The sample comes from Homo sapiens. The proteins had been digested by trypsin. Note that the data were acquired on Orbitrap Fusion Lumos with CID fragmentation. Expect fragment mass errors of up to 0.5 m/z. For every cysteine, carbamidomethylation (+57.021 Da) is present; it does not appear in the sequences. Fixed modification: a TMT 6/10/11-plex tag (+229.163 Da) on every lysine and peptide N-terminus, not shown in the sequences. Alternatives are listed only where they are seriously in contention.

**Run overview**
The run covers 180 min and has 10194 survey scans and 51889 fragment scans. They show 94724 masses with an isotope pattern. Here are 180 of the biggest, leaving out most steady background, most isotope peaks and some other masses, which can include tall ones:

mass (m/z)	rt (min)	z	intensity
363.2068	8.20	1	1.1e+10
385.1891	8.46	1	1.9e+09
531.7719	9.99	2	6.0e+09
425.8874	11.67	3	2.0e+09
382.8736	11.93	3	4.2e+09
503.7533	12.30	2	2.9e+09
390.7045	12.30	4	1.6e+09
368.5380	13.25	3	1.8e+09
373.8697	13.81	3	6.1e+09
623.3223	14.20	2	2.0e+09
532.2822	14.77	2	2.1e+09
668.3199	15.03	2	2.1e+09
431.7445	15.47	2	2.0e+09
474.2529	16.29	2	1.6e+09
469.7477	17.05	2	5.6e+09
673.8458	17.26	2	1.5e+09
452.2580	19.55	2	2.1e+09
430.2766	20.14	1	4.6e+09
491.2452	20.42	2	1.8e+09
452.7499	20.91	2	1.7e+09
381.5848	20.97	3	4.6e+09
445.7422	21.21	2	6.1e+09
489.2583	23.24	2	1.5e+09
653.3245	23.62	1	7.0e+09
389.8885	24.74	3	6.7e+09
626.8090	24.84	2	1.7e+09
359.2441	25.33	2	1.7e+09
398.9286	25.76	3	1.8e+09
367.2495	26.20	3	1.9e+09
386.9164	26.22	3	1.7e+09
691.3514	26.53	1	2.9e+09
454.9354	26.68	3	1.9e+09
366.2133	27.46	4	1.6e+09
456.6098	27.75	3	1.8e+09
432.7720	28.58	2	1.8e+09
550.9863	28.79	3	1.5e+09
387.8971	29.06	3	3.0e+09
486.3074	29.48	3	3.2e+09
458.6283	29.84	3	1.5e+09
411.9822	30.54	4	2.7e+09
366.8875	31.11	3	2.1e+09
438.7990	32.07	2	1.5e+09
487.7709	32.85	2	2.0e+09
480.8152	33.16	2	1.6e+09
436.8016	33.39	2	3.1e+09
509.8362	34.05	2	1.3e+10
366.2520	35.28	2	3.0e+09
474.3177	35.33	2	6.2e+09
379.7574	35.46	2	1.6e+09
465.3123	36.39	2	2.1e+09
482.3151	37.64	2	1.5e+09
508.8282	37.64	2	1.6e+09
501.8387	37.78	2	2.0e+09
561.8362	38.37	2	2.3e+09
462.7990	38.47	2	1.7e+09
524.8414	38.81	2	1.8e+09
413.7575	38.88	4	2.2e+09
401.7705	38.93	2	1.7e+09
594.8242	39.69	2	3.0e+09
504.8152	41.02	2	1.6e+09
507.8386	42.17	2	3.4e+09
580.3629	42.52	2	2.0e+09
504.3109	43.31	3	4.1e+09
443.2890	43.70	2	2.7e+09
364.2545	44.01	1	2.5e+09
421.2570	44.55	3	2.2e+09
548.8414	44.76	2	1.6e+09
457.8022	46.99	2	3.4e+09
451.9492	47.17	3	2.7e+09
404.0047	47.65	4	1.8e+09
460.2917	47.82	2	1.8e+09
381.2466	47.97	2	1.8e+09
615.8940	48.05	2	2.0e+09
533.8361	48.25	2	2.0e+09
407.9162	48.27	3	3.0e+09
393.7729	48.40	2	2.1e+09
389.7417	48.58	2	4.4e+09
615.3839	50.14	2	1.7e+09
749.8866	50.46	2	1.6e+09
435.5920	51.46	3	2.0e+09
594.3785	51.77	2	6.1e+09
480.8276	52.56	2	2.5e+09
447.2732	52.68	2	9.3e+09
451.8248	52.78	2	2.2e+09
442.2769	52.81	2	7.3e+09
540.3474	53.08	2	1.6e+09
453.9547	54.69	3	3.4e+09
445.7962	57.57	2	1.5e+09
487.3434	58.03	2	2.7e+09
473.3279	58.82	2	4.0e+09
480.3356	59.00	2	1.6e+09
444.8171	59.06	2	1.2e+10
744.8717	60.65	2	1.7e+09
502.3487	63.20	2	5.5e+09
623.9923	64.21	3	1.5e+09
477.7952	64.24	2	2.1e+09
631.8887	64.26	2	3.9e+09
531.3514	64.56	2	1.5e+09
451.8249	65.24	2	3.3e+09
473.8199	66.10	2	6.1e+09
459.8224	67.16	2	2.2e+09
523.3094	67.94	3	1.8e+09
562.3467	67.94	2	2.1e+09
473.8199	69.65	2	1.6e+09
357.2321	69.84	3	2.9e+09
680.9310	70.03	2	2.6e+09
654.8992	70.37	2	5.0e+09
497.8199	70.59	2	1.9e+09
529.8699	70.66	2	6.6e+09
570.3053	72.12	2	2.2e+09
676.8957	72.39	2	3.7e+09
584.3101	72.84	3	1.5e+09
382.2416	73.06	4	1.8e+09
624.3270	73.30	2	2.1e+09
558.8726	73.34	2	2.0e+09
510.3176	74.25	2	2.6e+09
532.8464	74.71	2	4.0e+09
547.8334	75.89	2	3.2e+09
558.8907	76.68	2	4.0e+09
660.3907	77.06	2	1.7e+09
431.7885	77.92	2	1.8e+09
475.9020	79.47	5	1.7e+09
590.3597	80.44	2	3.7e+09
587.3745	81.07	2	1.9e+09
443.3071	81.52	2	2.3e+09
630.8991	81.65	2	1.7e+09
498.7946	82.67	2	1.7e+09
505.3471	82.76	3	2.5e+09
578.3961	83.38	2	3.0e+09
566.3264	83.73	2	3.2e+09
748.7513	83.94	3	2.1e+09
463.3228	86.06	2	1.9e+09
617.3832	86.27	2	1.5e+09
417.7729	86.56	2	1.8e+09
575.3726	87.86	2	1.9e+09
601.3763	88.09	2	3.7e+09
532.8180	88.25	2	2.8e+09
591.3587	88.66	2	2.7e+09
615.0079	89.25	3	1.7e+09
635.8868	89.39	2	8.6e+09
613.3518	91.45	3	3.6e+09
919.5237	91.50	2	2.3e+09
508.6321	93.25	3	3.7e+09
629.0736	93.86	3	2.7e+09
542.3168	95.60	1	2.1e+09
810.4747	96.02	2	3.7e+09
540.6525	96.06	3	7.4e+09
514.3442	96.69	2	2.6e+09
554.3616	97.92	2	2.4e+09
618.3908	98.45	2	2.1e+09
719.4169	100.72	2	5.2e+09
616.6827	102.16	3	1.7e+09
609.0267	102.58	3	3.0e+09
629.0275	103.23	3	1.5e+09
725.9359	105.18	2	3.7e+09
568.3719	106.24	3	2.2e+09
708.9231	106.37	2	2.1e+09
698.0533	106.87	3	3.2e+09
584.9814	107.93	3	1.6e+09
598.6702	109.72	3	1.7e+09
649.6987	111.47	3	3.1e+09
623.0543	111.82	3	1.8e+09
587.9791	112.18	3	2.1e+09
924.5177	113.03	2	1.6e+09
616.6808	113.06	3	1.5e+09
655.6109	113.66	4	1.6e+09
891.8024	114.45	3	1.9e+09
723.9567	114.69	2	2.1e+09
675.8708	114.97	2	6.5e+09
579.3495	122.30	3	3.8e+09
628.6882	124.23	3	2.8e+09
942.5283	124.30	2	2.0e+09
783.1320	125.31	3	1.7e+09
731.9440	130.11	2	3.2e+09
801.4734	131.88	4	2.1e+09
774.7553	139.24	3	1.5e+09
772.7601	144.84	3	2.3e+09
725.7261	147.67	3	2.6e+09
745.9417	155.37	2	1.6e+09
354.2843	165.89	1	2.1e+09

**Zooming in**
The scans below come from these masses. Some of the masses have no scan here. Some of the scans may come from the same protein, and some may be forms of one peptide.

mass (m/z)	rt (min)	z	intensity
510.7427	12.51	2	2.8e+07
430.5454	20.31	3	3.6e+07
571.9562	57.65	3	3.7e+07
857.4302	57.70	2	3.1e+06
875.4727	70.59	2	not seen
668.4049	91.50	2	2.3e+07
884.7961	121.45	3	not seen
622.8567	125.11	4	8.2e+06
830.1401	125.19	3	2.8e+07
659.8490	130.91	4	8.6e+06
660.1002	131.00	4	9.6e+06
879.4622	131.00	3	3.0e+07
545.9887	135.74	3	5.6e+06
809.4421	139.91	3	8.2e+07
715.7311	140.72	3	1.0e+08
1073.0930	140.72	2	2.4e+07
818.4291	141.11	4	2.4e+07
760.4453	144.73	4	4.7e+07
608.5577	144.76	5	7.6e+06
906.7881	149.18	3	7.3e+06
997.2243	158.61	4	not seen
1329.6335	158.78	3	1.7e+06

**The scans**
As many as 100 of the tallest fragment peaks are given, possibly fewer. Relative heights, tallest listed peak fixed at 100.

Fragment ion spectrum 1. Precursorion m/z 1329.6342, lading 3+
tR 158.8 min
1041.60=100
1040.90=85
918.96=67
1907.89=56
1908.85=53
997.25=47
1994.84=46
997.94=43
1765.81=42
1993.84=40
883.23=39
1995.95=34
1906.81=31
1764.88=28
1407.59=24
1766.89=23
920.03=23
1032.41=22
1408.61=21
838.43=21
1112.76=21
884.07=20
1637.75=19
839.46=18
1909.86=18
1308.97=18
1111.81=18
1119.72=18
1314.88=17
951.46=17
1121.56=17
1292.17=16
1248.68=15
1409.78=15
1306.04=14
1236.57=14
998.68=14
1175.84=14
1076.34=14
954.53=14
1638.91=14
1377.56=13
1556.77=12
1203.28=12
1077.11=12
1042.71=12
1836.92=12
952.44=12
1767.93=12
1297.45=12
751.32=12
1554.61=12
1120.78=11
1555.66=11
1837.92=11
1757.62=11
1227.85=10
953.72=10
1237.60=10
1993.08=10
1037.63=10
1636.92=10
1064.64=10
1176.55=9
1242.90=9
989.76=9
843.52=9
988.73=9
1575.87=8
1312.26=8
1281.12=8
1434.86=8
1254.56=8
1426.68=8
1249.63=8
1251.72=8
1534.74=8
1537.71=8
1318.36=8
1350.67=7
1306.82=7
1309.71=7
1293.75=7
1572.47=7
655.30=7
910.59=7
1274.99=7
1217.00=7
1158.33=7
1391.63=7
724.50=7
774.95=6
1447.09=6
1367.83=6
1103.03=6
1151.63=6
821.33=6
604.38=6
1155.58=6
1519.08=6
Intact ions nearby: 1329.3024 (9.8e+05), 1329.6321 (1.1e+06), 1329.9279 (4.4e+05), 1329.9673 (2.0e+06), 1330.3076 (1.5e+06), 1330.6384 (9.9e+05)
Explained peaks: 604.38 is y5, 751.32 is y6, 838.43 is y7, 951.46 is y8, 1064.64 is y9, 1236.57 is y11, 1350.67 is y12, 1407.59 is y13, 1554.61 is y14, 1764.88 is y16, 883.23 is y16++, 997.25 is y18++, 1040.90 is y19++, 1076.34 is y20++, 1176.55 is y22++, 1306.04 is y24++, 1434.86 is y26++, 1636.92 is y29++, 843.52 is b5, 1119.72 is b7, 1248.68 is b8, 1377.56 is b9, 1765.81 is b12, 1836.92 is b13, 918.96 is b13++, 1907.89 is b14, 997.94 is b15++, 1906.81 is b32++, 821.33 is y7-NH3, 1037.63 is b16-H2O++, 1151.63 is b18-H2O++, 1111.81 is y21++ or b17++, 952.44 is y8 isotope, 1120.78 is b7 isotope, 1237.60 is y11 isotope, 1249.63 is b8 isotope, 1408.61 is y13 isotope, 1555.66 is y14 isotope, 1766.89 is b12 isotope, 1837.92 is b13 isotope, 1908.85 is b14 isotope
Candidate: LADWQYIEECVQ(deam)AASPMPLFGNGDILSFEDANR
Probability correct: 0.85
Other contenders: LADWQYIEECVQAASPMPLFGN(deam)GDILSFEDANR, 0.05
These differ only in where the modification sits.
Protein: tRNA-dihydrouridine(47) synthase [NAD(P)(+)]-like (DUS3L, Q96G46)

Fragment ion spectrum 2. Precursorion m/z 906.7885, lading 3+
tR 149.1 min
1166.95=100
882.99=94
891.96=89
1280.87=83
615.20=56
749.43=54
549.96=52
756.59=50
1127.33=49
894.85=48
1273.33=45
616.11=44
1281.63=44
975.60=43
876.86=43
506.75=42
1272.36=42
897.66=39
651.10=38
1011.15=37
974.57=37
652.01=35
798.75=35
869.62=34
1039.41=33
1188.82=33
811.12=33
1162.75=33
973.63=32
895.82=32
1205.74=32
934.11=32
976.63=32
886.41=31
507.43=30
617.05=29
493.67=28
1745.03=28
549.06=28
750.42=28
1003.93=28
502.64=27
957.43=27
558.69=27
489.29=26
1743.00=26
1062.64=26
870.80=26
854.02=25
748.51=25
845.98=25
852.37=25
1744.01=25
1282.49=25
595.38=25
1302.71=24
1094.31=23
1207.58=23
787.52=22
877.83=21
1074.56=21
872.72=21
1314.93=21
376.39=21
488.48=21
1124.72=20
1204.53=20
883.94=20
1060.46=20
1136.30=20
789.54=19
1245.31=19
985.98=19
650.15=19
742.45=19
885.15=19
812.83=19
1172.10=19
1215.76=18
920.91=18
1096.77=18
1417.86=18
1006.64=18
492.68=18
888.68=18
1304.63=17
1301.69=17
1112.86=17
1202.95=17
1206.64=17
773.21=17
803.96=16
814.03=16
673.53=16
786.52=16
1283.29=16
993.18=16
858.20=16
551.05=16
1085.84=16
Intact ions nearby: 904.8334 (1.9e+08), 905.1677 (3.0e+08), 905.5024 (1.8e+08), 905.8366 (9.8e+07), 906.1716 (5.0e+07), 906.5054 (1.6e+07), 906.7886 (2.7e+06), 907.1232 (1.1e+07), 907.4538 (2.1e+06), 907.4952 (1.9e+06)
Explained peaks: none
Candidate: no confident match

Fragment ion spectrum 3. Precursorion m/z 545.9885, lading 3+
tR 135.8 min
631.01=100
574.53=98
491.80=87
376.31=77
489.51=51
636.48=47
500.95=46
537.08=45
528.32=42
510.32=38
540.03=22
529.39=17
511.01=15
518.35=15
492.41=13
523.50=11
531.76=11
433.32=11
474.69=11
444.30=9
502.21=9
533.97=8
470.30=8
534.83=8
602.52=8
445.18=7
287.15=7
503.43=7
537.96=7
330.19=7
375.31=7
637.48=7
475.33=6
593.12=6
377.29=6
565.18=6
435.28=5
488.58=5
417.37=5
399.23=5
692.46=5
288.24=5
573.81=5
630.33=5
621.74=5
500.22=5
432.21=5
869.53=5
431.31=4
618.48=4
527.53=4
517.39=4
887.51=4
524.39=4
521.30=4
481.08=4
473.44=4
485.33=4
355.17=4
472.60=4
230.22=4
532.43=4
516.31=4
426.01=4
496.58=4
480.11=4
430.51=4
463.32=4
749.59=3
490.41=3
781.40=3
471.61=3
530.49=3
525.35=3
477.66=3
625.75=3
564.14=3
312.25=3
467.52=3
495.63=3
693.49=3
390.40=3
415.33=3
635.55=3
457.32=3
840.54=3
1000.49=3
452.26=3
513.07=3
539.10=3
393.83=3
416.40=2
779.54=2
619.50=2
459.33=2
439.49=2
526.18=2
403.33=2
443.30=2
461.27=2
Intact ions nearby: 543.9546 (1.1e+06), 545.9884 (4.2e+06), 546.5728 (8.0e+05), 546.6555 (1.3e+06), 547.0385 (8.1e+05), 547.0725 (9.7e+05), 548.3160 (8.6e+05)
Explained peaks: 376.31 is y1, 489.51 is y2, 636.48 is y3, 749.59 is y4, 287.15 is b1, 887.51 is b7, 444.30 is b7++, 1000.49 is b8, 500.95 is b8++, 574.53 is b9++, 631.01 is b10++, 491.80 is b8-H2O++, 540.03 is parent-H2O+++, 377.29 is y1 isotope, 490.41 is y2 isotope, 637.48 is y3 isotope
Candidate: GPMEAATLFLK
Probability correct: 0.99
Protein: Antiviral innate immune response receptor RIG-I (RIGI, O95786)

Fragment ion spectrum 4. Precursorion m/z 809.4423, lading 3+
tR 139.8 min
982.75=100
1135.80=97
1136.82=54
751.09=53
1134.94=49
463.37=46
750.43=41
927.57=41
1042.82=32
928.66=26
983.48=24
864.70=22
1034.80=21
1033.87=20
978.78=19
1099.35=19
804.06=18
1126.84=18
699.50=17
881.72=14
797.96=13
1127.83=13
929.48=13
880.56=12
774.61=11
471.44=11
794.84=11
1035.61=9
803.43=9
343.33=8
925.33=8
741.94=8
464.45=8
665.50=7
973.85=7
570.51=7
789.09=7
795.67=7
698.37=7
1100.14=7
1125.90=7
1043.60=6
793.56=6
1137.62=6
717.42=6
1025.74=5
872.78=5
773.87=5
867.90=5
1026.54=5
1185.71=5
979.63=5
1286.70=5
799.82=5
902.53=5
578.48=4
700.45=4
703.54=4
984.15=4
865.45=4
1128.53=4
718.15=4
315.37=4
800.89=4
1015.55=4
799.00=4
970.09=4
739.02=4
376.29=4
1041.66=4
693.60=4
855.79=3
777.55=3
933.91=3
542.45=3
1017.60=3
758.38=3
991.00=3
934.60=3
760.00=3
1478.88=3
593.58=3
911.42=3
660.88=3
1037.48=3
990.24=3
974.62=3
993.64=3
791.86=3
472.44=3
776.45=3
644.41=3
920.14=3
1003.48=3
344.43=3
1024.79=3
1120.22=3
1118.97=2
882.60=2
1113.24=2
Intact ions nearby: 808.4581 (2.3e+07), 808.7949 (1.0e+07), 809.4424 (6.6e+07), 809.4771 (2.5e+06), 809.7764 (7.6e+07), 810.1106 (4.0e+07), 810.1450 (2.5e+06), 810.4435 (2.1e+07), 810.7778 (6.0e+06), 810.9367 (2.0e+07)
Explained peaks: none
Candidate: no peptide assigned

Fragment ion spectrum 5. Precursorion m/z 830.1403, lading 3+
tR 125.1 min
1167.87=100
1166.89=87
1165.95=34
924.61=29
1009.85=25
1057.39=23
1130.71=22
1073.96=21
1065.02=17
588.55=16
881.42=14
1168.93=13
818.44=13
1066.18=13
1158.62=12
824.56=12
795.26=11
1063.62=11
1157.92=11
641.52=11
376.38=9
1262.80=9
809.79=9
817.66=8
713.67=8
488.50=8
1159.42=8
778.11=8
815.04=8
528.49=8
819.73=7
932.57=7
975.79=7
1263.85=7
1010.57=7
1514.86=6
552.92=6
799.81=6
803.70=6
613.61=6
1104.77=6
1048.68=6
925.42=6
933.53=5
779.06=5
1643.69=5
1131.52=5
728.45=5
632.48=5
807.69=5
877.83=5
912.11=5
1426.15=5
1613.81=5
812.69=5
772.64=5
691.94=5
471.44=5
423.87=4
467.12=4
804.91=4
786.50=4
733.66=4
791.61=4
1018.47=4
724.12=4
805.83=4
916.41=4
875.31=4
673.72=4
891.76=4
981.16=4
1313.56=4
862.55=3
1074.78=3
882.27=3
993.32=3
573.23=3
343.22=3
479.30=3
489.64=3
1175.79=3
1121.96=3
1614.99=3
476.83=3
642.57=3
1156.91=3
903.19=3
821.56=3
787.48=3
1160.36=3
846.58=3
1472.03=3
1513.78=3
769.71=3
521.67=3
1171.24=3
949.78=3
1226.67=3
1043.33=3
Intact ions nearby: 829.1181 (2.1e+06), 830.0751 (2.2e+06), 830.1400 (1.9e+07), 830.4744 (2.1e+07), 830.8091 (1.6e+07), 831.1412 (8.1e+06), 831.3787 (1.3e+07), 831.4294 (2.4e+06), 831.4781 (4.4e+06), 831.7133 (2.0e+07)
Explained peaks: 376.38 is y1, 733.66 is y2, 846.58 is y3, 975.79 is y4, 1104.77 is y5, 1175.79 is y6, 588.55 is y6++, 1262.80 is y7, 713.67 is y8++, 1613.81 is y10, 807.69 is y10++, 881.42 is y11++, 924.61 is y12++, 981.16 is y13++, 1009.85 is y14++, 1073.96 is y15++, 343.22 is b1, 471.44 is b2, 528.49 is b3, 641.52 is b4, 728.45 is b5, 932.57 is b7, 1063.62 is b8, 1226.67 is b9, 1513.78 is b12, 1057.39 is b15++, 1157.92 is y6-H2O, 1065.02 is y15-H2O++ or y15-NH3++, 824.56 is parent-H2O+++, 642.57 is b4 isotope, 933.53 is b7 isotope, 1263.85 is y7 isotope, 1614.99 is y10 isotope
Candidate: LQGISFGMYSAEELKK
Probability correct: 0.99
Protein: DNA-directed RNA polymerase I subunit RPA1 (POLR1A, O95602)

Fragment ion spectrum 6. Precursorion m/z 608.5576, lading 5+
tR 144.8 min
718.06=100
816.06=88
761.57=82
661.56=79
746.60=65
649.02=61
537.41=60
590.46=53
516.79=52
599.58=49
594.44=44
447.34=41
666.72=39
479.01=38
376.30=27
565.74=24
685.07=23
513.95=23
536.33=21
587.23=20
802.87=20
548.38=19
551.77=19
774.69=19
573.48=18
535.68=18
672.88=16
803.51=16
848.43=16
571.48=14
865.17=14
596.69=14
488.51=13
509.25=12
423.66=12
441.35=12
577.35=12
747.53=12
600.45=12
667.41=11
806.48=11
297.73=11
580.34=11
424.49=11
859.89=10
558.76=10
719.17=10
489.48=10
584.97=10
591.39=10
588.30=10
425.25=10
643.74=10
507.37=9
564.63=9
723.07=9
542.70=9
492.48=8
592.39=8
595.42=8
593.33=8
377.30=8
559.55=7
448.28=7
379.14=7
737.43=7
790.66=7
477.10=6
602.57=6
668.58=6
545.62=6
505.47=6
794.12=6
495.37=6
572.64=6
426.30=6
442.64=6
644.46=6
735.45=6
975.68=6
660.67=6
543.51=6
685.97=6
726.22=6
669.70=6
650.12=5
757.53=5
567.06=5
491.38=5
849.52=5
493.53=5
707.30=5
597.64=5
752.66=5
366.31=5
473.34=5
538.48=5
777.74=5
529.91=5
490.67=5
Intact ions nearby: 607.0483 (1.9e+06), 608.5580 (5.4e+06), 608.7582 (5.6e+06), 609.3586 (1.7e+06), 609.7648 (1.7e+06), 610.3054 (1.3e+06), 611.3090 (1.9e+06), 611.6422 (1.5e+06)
Explained peaks: 376.30 is y1, 447.34 is y2, 594.44 is y3, 757.53 is y4, 746.60 is y8++, 859.89 is y10++, 649.02 is y12+++, 548.38 is b5++, 661.56 is b7++, 718.06 is b8++, 774.69 is b9++, 761.57 is b13+++, 816.06 is b14+++, 577.35 is y3-NH3, 377.30 is y1 isotope, 448.28 is y2 isotope, 595.42 is y3 isotope
Candidate: YKETDLLILFKDDYFAK
Probability correct: 0.99
Protein: Lupus La protein (SSB, P05455)

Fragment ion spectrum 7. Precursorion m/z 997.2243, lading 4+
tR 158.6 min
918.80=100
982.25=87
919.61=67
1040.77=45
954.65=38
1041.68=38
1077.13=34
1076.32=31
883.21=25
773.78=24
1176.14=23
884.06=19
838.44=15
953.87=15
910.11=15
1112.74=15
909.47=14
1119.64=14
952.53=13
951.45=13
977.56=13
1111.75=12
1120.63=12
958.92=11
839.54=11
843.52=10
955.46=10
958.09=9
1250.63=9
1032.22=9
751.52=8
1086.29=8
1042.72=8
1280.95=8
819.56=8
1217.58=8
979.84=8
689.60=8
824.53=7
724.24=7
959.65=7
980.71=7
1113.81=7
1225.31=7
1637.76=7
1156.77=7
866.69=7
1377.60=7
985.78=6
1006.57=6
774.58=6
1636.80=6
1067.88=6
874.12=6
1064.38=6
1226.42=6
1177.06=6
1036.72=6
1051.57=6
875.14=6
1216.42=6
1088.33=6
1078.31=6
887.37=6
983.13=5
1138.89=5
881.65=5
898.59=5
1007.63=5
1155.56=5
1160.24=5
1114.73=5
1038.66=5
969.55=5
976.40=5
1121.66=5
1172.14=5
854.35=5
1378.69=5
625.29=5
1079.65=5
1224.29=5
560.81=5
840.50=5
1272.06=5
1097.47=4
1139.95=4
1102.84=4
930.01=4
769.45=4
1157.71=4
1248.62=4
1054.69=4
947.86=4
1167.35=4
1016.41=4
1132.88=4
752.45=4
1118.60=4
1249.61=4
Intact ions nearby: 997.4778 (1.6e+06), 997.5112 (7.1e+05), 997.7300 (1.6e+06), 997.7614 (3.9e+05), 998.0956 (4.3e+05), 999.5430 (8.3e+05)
Relative to scan 1, this peptide measures about 1.01 Da lighter. Recurring here: scan 1's b9, b13++, y6, y7, y8, y16++, y19++ and y20++.
Explained peaks: 751.52 is y6, 838.44 is y7, 951.45 is y8, 883.21 is y16++, 1040.77 is y19++, 1076.32 is y20++, 1225.31 is y23++, 843.52 is b5, 1006.57 is b6, 1119.64 is b7, 1248.62 is b8, 1377.60 is b9, 1636.80 is b11, 918.80 is b13++, 1111.75 is y21++ or b17++, 752.45 is y6 isotope, 839.54 is y7 isotope, 1120.63 is b7 isotope, 1249.61 is b8 isotope, 1378.69 is b9 isotope, 1637.76 is b11 isotope
Candidate: LADWQYIEECVQAASPMPLFGNGDILSFEDANR
Probability correct: 0.90
Protein: tRNA-dihydrouridine(47) synthase [NAD(P)(+)]-like (DUS3L, Q96G46)

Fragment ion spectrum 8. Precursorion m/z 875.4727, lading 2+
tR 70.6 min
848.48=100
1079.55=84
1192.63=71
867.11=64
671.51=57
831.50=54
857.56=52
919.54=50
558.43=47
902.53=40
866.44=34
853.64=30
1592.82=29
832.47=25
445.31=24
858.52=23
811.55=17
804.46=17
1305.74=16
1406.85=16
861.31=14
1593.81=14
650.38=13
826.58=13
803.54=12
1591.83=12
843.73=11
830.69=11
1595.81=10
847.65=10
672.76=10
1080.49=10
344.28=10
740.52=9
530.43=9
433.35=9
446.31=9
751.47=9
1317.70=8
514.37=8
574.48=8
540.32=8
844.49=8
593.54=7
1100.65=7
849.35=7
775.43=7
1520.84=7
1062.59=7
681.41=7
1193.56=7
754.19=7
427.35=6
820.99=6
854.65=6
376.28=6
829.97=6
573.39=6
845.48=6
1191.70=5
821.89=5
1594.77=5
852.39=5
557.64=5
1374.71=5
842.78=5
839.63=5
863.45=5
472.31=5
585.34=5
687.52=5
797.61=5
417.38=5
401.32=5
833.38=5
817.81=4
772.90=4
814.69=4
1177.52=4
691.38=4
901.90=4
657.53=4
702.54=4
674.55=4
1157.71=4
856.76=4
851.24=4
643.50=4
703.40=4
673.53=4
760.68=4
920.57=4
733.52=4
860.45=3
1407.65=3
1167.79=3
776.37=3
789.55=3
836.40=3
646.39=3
Explained peaks: 376.28 is y1, 433.35 is y2, 650.38 is y4, 751.47 is y5, 848.48 is y6, 919.54 is y7, 1079.55 is y8, 1192.63 is y9, 1305.74 is y10, 1406.85 is y11, 344.28 is b1, 445.31 is b2, 558.43 is b3, 671.51 is b4, 831.50 is b5, 902.53 is b6, 1100.65 is b8, 1157.71 is b9, 1317.70 is b10, 1374.71 is b11, 733.52 is y5-H2O, 1062.59 is y8-NH3, 427.35 is b2-H2O, 417.38 is a2, 530.43 is a3, 643.50 is a4, 803.54 is a5, 866.44 is parent-H2O++, 446.31 is b2 isotope, 832.47 is b5 isotope, 849.35 is y6 isotope, 920.57 is y7 isotope, 1080.49 is y8 isotope, 1193.56 is y9 isotope
Candidate: NTIICAPTGCGK
Probability correct: 0.99
Protein: Antiviral innate immune response receptor RIG-I (RIGI, O95786)

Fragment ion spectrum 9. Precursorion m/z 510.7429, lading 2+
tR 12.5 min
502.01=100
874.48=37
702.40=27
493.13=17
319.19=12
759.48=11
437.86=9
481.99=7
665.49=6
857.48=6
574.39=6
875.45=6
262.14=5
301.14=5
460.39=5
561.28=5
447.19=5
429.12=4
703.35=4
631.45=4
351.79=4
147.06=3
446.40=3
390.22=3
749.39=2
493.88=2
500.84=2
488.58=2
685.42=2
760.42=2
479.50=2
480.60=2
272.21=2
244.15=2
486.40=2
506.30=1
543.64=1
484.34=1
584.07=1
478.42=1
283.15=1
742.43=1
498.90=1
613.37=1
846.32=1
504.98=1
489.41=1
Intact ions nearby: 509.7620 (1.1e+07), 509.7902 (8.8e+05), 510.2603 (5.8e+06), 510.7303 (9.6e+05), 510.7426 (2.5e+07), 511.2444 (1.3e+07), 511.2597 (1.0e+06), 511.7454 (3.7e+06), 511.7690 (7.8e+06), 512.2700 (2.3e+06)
Explained peaks: 147.06 is y1, 262.14 is y2, 319.19 is y3, 390.22 is y4, 447.19 is y5, 561.28 is y6, 460.39 is b2, 574.39 is b3, 631.45 is b4, 702.40 is b5, 759.48 is b6, 874.48 is b7, 301.14 is y3-H2O, 685.42 is b5-NH3, 857.48 is b7-NH3, 502.01 is parent-H2O++, 703.35 is b5 isotope, 760.42 is b6 isotope, 875.45 is b7 isotope
Candidate: TENGAGDQ
Probability correct: 0.99
Protein: Lupus La protein (SSB, P05455)

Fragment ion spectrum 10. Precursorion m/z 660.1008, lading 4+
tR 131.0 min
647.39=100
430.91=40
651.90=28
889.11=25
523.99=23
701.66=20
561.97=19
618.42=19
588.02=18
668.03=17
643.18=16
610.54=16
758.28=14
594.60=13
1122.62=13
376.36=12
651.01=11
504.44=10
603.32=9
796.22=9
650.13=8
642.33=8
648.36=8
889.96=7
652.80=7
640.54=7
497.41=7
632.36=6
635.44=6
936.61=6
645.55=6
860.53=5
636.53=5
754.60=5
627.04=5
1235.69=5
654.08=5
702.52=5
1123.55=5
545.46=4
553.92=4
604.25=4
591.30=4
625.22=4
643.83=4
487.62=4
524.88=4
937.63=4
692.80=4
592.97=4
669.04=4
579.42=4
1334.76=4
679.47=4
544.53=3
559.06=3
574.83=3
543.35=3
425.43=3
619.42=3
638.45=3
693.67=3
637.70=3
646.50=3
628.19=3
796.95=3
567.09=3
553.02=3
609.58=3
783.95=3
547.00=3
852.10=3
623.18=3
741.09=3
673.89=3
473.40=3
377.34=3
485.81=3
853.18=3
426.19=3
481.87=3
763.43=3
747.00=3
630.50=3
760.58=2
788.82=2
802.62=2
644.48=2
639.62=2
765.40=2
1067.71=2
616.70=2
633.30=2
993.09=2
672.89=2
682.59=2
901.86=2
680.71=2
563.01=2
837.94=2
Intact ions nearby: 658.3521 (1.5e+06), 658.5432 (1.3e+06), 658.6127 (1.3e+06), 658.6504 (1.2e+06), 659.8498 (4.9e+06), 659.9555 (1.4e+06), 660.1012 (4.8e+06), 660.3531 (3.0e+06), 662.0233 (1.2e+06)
Explained peaks: 376.36 is y1, 504.44 is y2, 635.44 is y3, 763.43 is y4, 860.53 is y5, 430.91 is y5++, 523.99 is y6++, 588.02 is y7++, 651.90 is y8++, 701.66 is y9++, 758.28 is y10++, 936.61 is b6, 1122.62 is b8, 561.97 is b8++, 1235.69 is b9, 1334.76 is b10, 668.03 is b10++, 796.22 is b12++, 889.11 is b13++, 618.42 is b9++ or y3-NH3, 377.34 is y1 isotope, 1123.55 is b8 isotope
Candidate: ITFTDEGELVQQWPQMQK as its M+1 isotope
Probability correct: 0.99
Protein: Probable ATP-dependent RNA helicase DDX10 (DDX10, Q13206)

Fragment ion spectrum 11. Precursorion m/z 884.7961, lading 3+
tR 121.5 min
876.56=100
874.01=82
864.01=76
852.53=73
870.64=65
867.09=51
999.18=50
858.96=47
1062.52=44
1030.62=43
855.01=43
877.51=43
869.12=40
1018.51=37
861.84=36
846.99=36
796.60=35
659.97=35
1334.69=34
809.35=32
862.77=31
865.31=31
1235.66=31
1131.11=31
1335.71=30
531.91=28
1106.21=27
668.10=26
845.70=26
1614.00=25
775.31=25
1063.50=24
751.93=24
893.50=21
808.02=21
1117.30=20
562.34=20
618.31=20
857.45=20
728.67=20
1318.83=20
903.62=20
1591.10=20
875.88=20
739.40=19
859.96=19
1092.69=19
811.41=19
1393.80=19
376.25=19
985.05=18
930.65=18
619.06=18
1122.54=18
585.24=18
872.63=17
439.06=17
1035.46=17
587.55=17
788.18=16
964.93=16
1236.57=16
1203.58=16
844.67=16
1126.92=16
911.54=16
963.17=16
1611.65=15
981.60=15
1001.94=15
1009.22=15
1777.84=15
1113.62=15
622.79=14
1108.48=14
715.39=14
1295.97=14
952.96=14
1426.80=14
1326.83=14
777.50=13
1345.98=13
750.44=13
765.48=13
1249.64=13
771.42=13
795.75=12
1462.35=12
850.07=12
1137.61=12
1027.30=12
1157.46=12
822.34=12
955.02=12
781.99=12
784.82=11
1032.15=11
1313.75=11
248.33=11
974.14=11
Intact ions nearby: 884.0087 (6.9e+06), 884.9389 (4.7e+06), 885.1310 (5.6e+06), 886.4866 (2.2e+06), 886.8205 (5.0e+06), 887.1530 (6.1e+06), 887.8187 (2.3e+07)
Explained peaks: 376.25 is y1, 876.56 is y5, 1062.52 is y6, 531.91 is y6++, 1318.83 is y8, 659.97 is y8++, 858.96 is y12++, 1122.54 is b8, 1235.66 is b9, 618.31 is b9++, 1334.69 is b10, 668.10 is b10++, 1001.94 is b15++, 877.51 is y5 isotope, 1063.50 is y6 isotope, 1236.57 is b9 isotope, 1335.71 is b10 isotope
Candidate: ITFTDEGELVQQWPQM(ox)QK
Probability correct: 0.90
Protein: Probable ATP-dependent RNA helicase DDX10 (DDX10, Q13206)

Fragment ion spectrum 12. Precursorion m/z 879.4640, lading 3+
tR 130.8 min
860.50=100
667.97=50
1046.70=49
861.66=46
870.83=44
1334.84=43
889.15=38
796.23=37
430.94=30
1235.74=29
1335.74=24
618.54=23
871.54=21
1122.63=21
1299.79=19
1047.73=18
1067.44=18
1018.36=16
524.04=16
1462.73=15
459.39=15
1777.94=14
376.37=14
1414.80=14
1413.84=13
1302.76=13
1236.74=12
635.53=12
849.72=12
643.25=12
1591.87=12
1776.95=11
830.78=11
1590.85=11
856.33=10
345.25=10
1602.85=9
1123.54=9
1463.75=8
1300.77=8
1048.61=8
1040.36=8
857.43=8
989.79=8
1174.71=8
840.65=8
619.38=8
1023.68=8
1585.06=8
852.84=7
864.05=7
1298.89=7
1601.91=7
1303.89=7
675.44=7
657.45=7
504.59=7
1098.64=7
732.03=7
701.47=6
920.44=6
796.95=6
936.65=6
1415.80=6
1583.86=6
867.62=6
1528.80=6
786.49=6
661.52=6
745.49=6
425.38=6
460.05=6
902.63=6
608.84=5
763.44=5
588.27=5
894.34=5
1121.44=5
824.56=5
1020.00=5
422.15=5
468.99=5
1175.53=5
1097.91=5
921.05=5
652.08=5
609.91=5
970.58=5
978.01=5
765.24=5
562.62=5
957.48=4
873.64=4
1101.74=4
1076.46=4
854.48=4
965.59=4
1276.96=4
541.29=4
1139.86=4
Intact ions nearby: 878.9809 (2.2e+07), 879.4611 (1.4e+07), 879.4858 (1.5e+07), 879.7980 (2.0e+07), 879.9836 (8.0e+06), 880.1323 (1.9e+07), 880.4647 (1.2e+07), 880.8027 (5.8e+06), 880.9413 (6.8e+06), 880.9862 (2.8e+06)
Compared with scan 11, the neutral mass is about 16.00 Da lighter. Recurring here: that scan's b8, b9, b9++, b10, b10++ and y1. Moved by the same mass, divided by the ion's charge: scan 11's y5 to 860.50, y6 to 1046.70, y6++ to 524.04, y8 to 1302.76, y8++ to 652.08.
Explained peaks: 376.37 is y1, 504.59 is y2, 635.53 is y3, 763.44 is y4, 860.50 is y5, 430.94 is y5++, 1046.70 is y6, 524.04 is y6++, 1174.71 is y7, 1302.76 is y8, 652.08 is y8++, 701.47 is y9++, 1023.68 is y15++, 936.65 is b6, 1122.63 is b8, 1235.74 is b9, 618.54 is b9++, 1334.84 is b10, 667.97 is b10++, 1462.73 is b11, 732.03 is b11++, 1590.85 is b12, 796.23 is b12++, 1776.95 is b13, 889.15 is b13++, 1067.44 is b16++, 745.49 is y4-H2O, 861.66 is y5 isotope, 1047.73 is y6 isotope, 1123.54 is b8 isotope, 1175.53 is y7 isotope, 1236.74 is b9 isotope, 1303.89 is y8 isotope, 1335.74 is b10 isotope, 1463.75 is b11 isotope, 1591.87 is b12 isotope, 1777.94 is b13 isotope
Candidate: ITFTDEGELVQQWPQMQK
Probability correct: 0.99
Protein: Probable ATP-dependent RNA helicase DDX10 (DDX10, Q13206)

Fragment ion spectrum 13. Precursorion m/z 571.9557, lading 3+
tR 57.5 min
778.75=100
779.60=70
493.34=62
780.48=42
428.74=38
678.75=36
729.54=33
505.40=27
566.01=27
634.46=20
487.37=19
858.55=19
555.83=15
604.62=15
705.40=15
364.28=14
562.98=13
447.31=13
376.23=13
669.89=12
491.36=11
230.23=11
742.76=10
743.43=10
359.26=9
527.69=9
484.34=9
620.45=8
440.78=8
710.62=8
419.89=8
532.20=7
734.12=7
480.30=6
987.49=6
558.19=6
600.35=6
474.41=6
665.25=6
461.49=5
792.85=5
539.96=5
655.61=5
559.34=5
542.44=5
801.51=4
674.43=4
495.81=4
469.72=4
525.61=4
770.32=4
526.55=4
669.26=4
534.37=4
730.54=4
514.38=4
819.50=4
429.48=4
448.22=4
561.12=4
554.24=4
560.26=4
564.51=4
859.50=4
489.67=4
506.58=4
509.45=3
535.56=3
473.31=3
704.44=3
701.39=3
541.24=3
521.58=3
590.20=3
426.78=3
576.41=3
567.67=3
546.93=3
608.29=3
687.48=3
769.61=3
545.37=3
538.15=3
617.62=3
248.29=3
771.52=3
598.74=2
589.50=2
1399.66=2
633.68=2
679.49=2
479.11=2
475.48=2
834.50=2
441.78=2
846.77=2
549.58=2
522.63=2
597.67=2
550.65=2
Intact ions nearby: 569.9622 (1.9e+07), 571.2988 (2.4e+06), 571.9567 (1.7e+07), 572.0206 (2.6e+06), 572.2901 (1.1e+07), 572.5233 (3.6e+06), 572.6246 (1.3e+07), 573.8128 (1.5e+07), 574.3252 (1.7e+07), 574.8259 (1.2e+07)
Explained peaks: 376.23 is y1, 447.31 is y2, 364.28 is y4++, 428.74 is y5++, 493.34 is y6++, 678.75 is y9++, 359.26 is b1, 487.37 is b2, 600.35 is b3, 729.54 is b4, 858.55 is b5, 987.49 is b6, 634.46 is b8++, 484.34 is y6-H2O++, 566.01 is parent-H2O+++, 448.22 is y2 isotope, 730.54 is b4 isotope, 859.50 is b5 isotope
Candidate: EQLEEEEEAK plus a sodium ion in place of a proton (+21.982 Da), site not determined
Probability correct: 0.90
Protein: Myosin-9 (MYH9, P35579)

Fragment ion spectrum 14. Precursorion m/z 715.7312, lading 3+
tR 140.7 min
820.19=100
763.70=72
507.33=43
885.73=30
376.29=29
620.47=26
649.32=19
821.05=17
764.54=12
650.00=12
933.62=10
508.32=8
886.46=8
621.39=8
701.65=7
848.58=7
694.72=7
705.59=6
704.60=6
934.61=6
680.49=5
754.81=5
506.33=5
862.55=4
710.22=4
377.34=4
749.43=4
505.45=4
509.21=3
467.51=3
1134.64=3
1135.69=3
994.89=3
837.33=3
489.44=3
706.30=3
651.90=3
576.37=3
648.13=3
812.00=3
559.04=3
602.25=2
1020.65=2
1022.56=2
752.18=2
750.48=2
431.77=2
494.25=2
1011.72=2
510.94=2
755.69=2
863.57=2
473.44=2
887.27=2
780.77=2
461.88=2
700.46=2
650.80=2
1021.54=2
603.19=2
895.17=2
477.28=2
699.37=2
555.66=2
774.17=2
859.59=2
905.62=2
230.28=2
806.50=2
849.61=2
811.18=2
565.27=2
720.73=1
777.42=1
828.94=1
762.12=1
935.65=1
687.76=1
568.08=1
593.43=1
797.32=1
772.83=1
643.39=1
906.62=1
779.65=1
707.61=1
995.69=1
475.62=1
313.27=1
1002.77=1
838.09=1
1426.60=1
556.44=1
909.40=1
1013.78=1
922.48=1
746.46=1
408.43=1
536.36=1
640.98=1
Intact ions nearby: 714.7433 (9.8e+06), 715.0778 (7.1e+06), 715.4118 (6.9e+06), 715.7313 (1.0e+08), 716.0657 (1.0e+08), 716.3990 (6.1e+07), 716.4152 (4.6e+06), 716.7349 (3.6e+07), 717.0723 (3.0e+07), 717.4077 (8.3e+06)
Explained peaks: 376.29 is y1, 507.33 is y2, 620.47 is y3, 848.58 is y5, 1011.72 is y6, 506.33 is y6++, 505.45 is b2, 749.43 is b4, 862.55 is b5, 933.62 is b6, 1020.65 is b7, 510.94 is b7++, 1134.64 is b8, 649.32 is b9++, 763.70 is b11++, 820.19 is b12++, 885.73 is b13++, 489.44 is y2-H2O, 559.04 is b8-H2O++, 377.34 is y1 isotope, 508.32 is y2 isotope, 621.39 is y3 isotope, 750.48 is b4 isotope, 849.61 is y5 isotope, 863.57 is b5 isotope, 934.61 is b6 isotope, 1021.54 is b7 isotope
Candidate: QFPFLASNYEVIMK
Probability correct: 0.99
Protein: DNA-directed RNA polymerase I subunit RPA1 (POLR1A, O95602)

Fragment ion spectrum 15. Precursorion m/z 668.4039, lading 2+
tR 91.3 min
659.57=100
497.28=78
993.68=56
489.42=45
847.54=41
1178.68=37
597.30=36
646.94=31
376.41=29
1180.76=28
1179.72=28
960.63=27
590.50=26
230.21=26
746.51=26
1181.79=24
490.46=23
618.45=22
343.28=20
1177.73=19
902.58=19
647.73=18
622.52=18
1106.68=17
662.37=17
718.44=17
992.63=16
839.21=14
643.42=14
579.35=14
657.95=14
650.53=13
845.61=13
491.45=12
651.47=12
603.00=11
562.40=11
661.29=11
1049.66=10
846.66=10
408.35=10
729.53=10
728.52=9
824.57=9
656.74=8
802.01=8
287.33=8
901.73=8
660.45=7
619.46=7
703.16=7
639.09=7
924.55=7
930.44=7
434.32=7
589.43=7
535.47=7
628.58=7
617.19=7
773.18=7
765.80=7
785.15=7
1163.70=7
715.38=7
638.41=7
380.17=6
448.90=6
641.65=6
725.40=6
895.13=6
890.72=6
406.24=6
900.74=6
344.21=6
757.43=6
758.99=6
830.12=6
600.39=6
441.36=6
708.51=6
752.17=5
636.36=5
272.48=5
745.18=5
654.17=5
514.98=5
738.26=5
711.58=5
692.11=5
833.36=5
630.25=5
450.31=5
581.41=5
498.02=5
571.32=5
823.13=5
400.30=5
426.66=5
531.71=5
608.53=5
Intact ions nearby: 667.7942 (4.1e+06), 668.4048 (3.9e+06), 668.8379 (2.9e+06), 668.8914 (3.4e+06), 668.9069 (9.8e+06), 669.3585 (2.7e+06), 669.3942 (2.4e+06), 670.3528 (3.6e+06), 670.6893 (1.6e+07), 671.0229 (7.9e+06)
Explained peaks: 376.41 is y1, 489.42 is y2, 618.45 is y3, 746.51 is y4, 845.61 is y5, 902.58 is y6, 1049.66 is y7, 287.33 is b1, 434.32 is b2, 590.50 is b4, 718.44 is b5, 847.54 is b6, 960.63 is b7, 728.52 is y4-H2O, 729.53 is y4-NH3, 406.24 is a2, 562.40 is a4, 659.57 is parent-H2O++, 619.46 is y3 isotope
Candidate: GFGVQELK
Probability correct: 0.99
Protein: tRNA-specific adenosine deaminase 1 (ADAT1, Q9BUB4)

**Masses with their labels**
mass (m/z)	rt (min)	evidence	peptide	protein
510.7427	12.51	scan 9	TENGAGDQ	SSB
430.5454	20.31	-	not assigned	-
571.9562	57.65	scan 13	EQLEEEEEAK, carrying a sodium ion in place of a proton (+21.982 Da) at an undetermined site	MYH9
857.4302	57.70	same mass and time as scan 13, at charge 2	EQLEEEEEAK with a sodium ion in place of a proton (+21.982 Da) (unlocalised)	MYH9
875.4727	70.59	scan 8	NTIICAPTGCGK	RIGI
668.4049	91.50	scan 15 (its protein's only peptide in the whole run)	GFGVQELK	ADAT1 (rests on one peptide)
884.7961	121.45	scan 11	ITFTDEGELVQQWPQM(ox)QK	DDX10
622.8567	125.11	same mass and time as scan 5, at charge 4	LQGISFGMYSAEELKK	POLR1A
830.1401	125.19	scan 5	LQGISFGMYSAEELKK	POLR1A
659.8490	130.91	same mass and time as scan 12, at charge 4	ITFTDEGELVQQWPQMQK	DDX10
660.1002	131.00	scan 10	ITFTDEGELVQQWPQMQK as its M+1 isotope	DDX10
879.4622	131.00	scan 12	ITFTDEGELVQQWPQMQK	DDX10
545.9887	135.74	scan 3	GPMEAATLFLK	RIGI
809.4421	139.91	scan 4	not assigned	-
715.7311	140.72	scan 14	QFPFLASNYEVIMK	POLR1A
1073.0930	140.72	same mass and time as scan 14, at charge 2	QFPFLASNYEVIMK	POLR1A
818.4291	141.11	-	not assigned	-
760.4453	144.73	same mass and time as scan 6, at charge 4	YKETDLLILFKDDYFAK	SSB
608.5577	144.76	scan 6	YKETDLLILFKDDYFAK	SSB
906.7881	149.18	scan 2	not assigned	-
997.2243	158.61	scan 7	LADWQYIEECVQAASPMPLFGNGDILSFEDANR	DUS3L
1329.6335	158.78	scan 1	LADWQYIEECVQ(deam)AASPMPLFGNGDILSFEDANR (site uncertain)	DUS3L

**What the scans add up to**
- Scans 3 and 8: 2 peptides of Antiviral innate immune response receptor RIG-I (RIGI, O95786). These scans cover residues 49-59 and 259-270 of its 925 residues.
- Scans 5 and 14: 2 peptides of DNA-directed RNA polymerase I subunit RPA1 (POLR1A, O95602). These scans cover residues 12-27 and 1036-1049 of its 1720 residues.
- Scans 6 and 9: 2 peptides of Lupus La protein (SSB, P05455). These scans cover residues 175-191 and 401-408 of its 408 residues.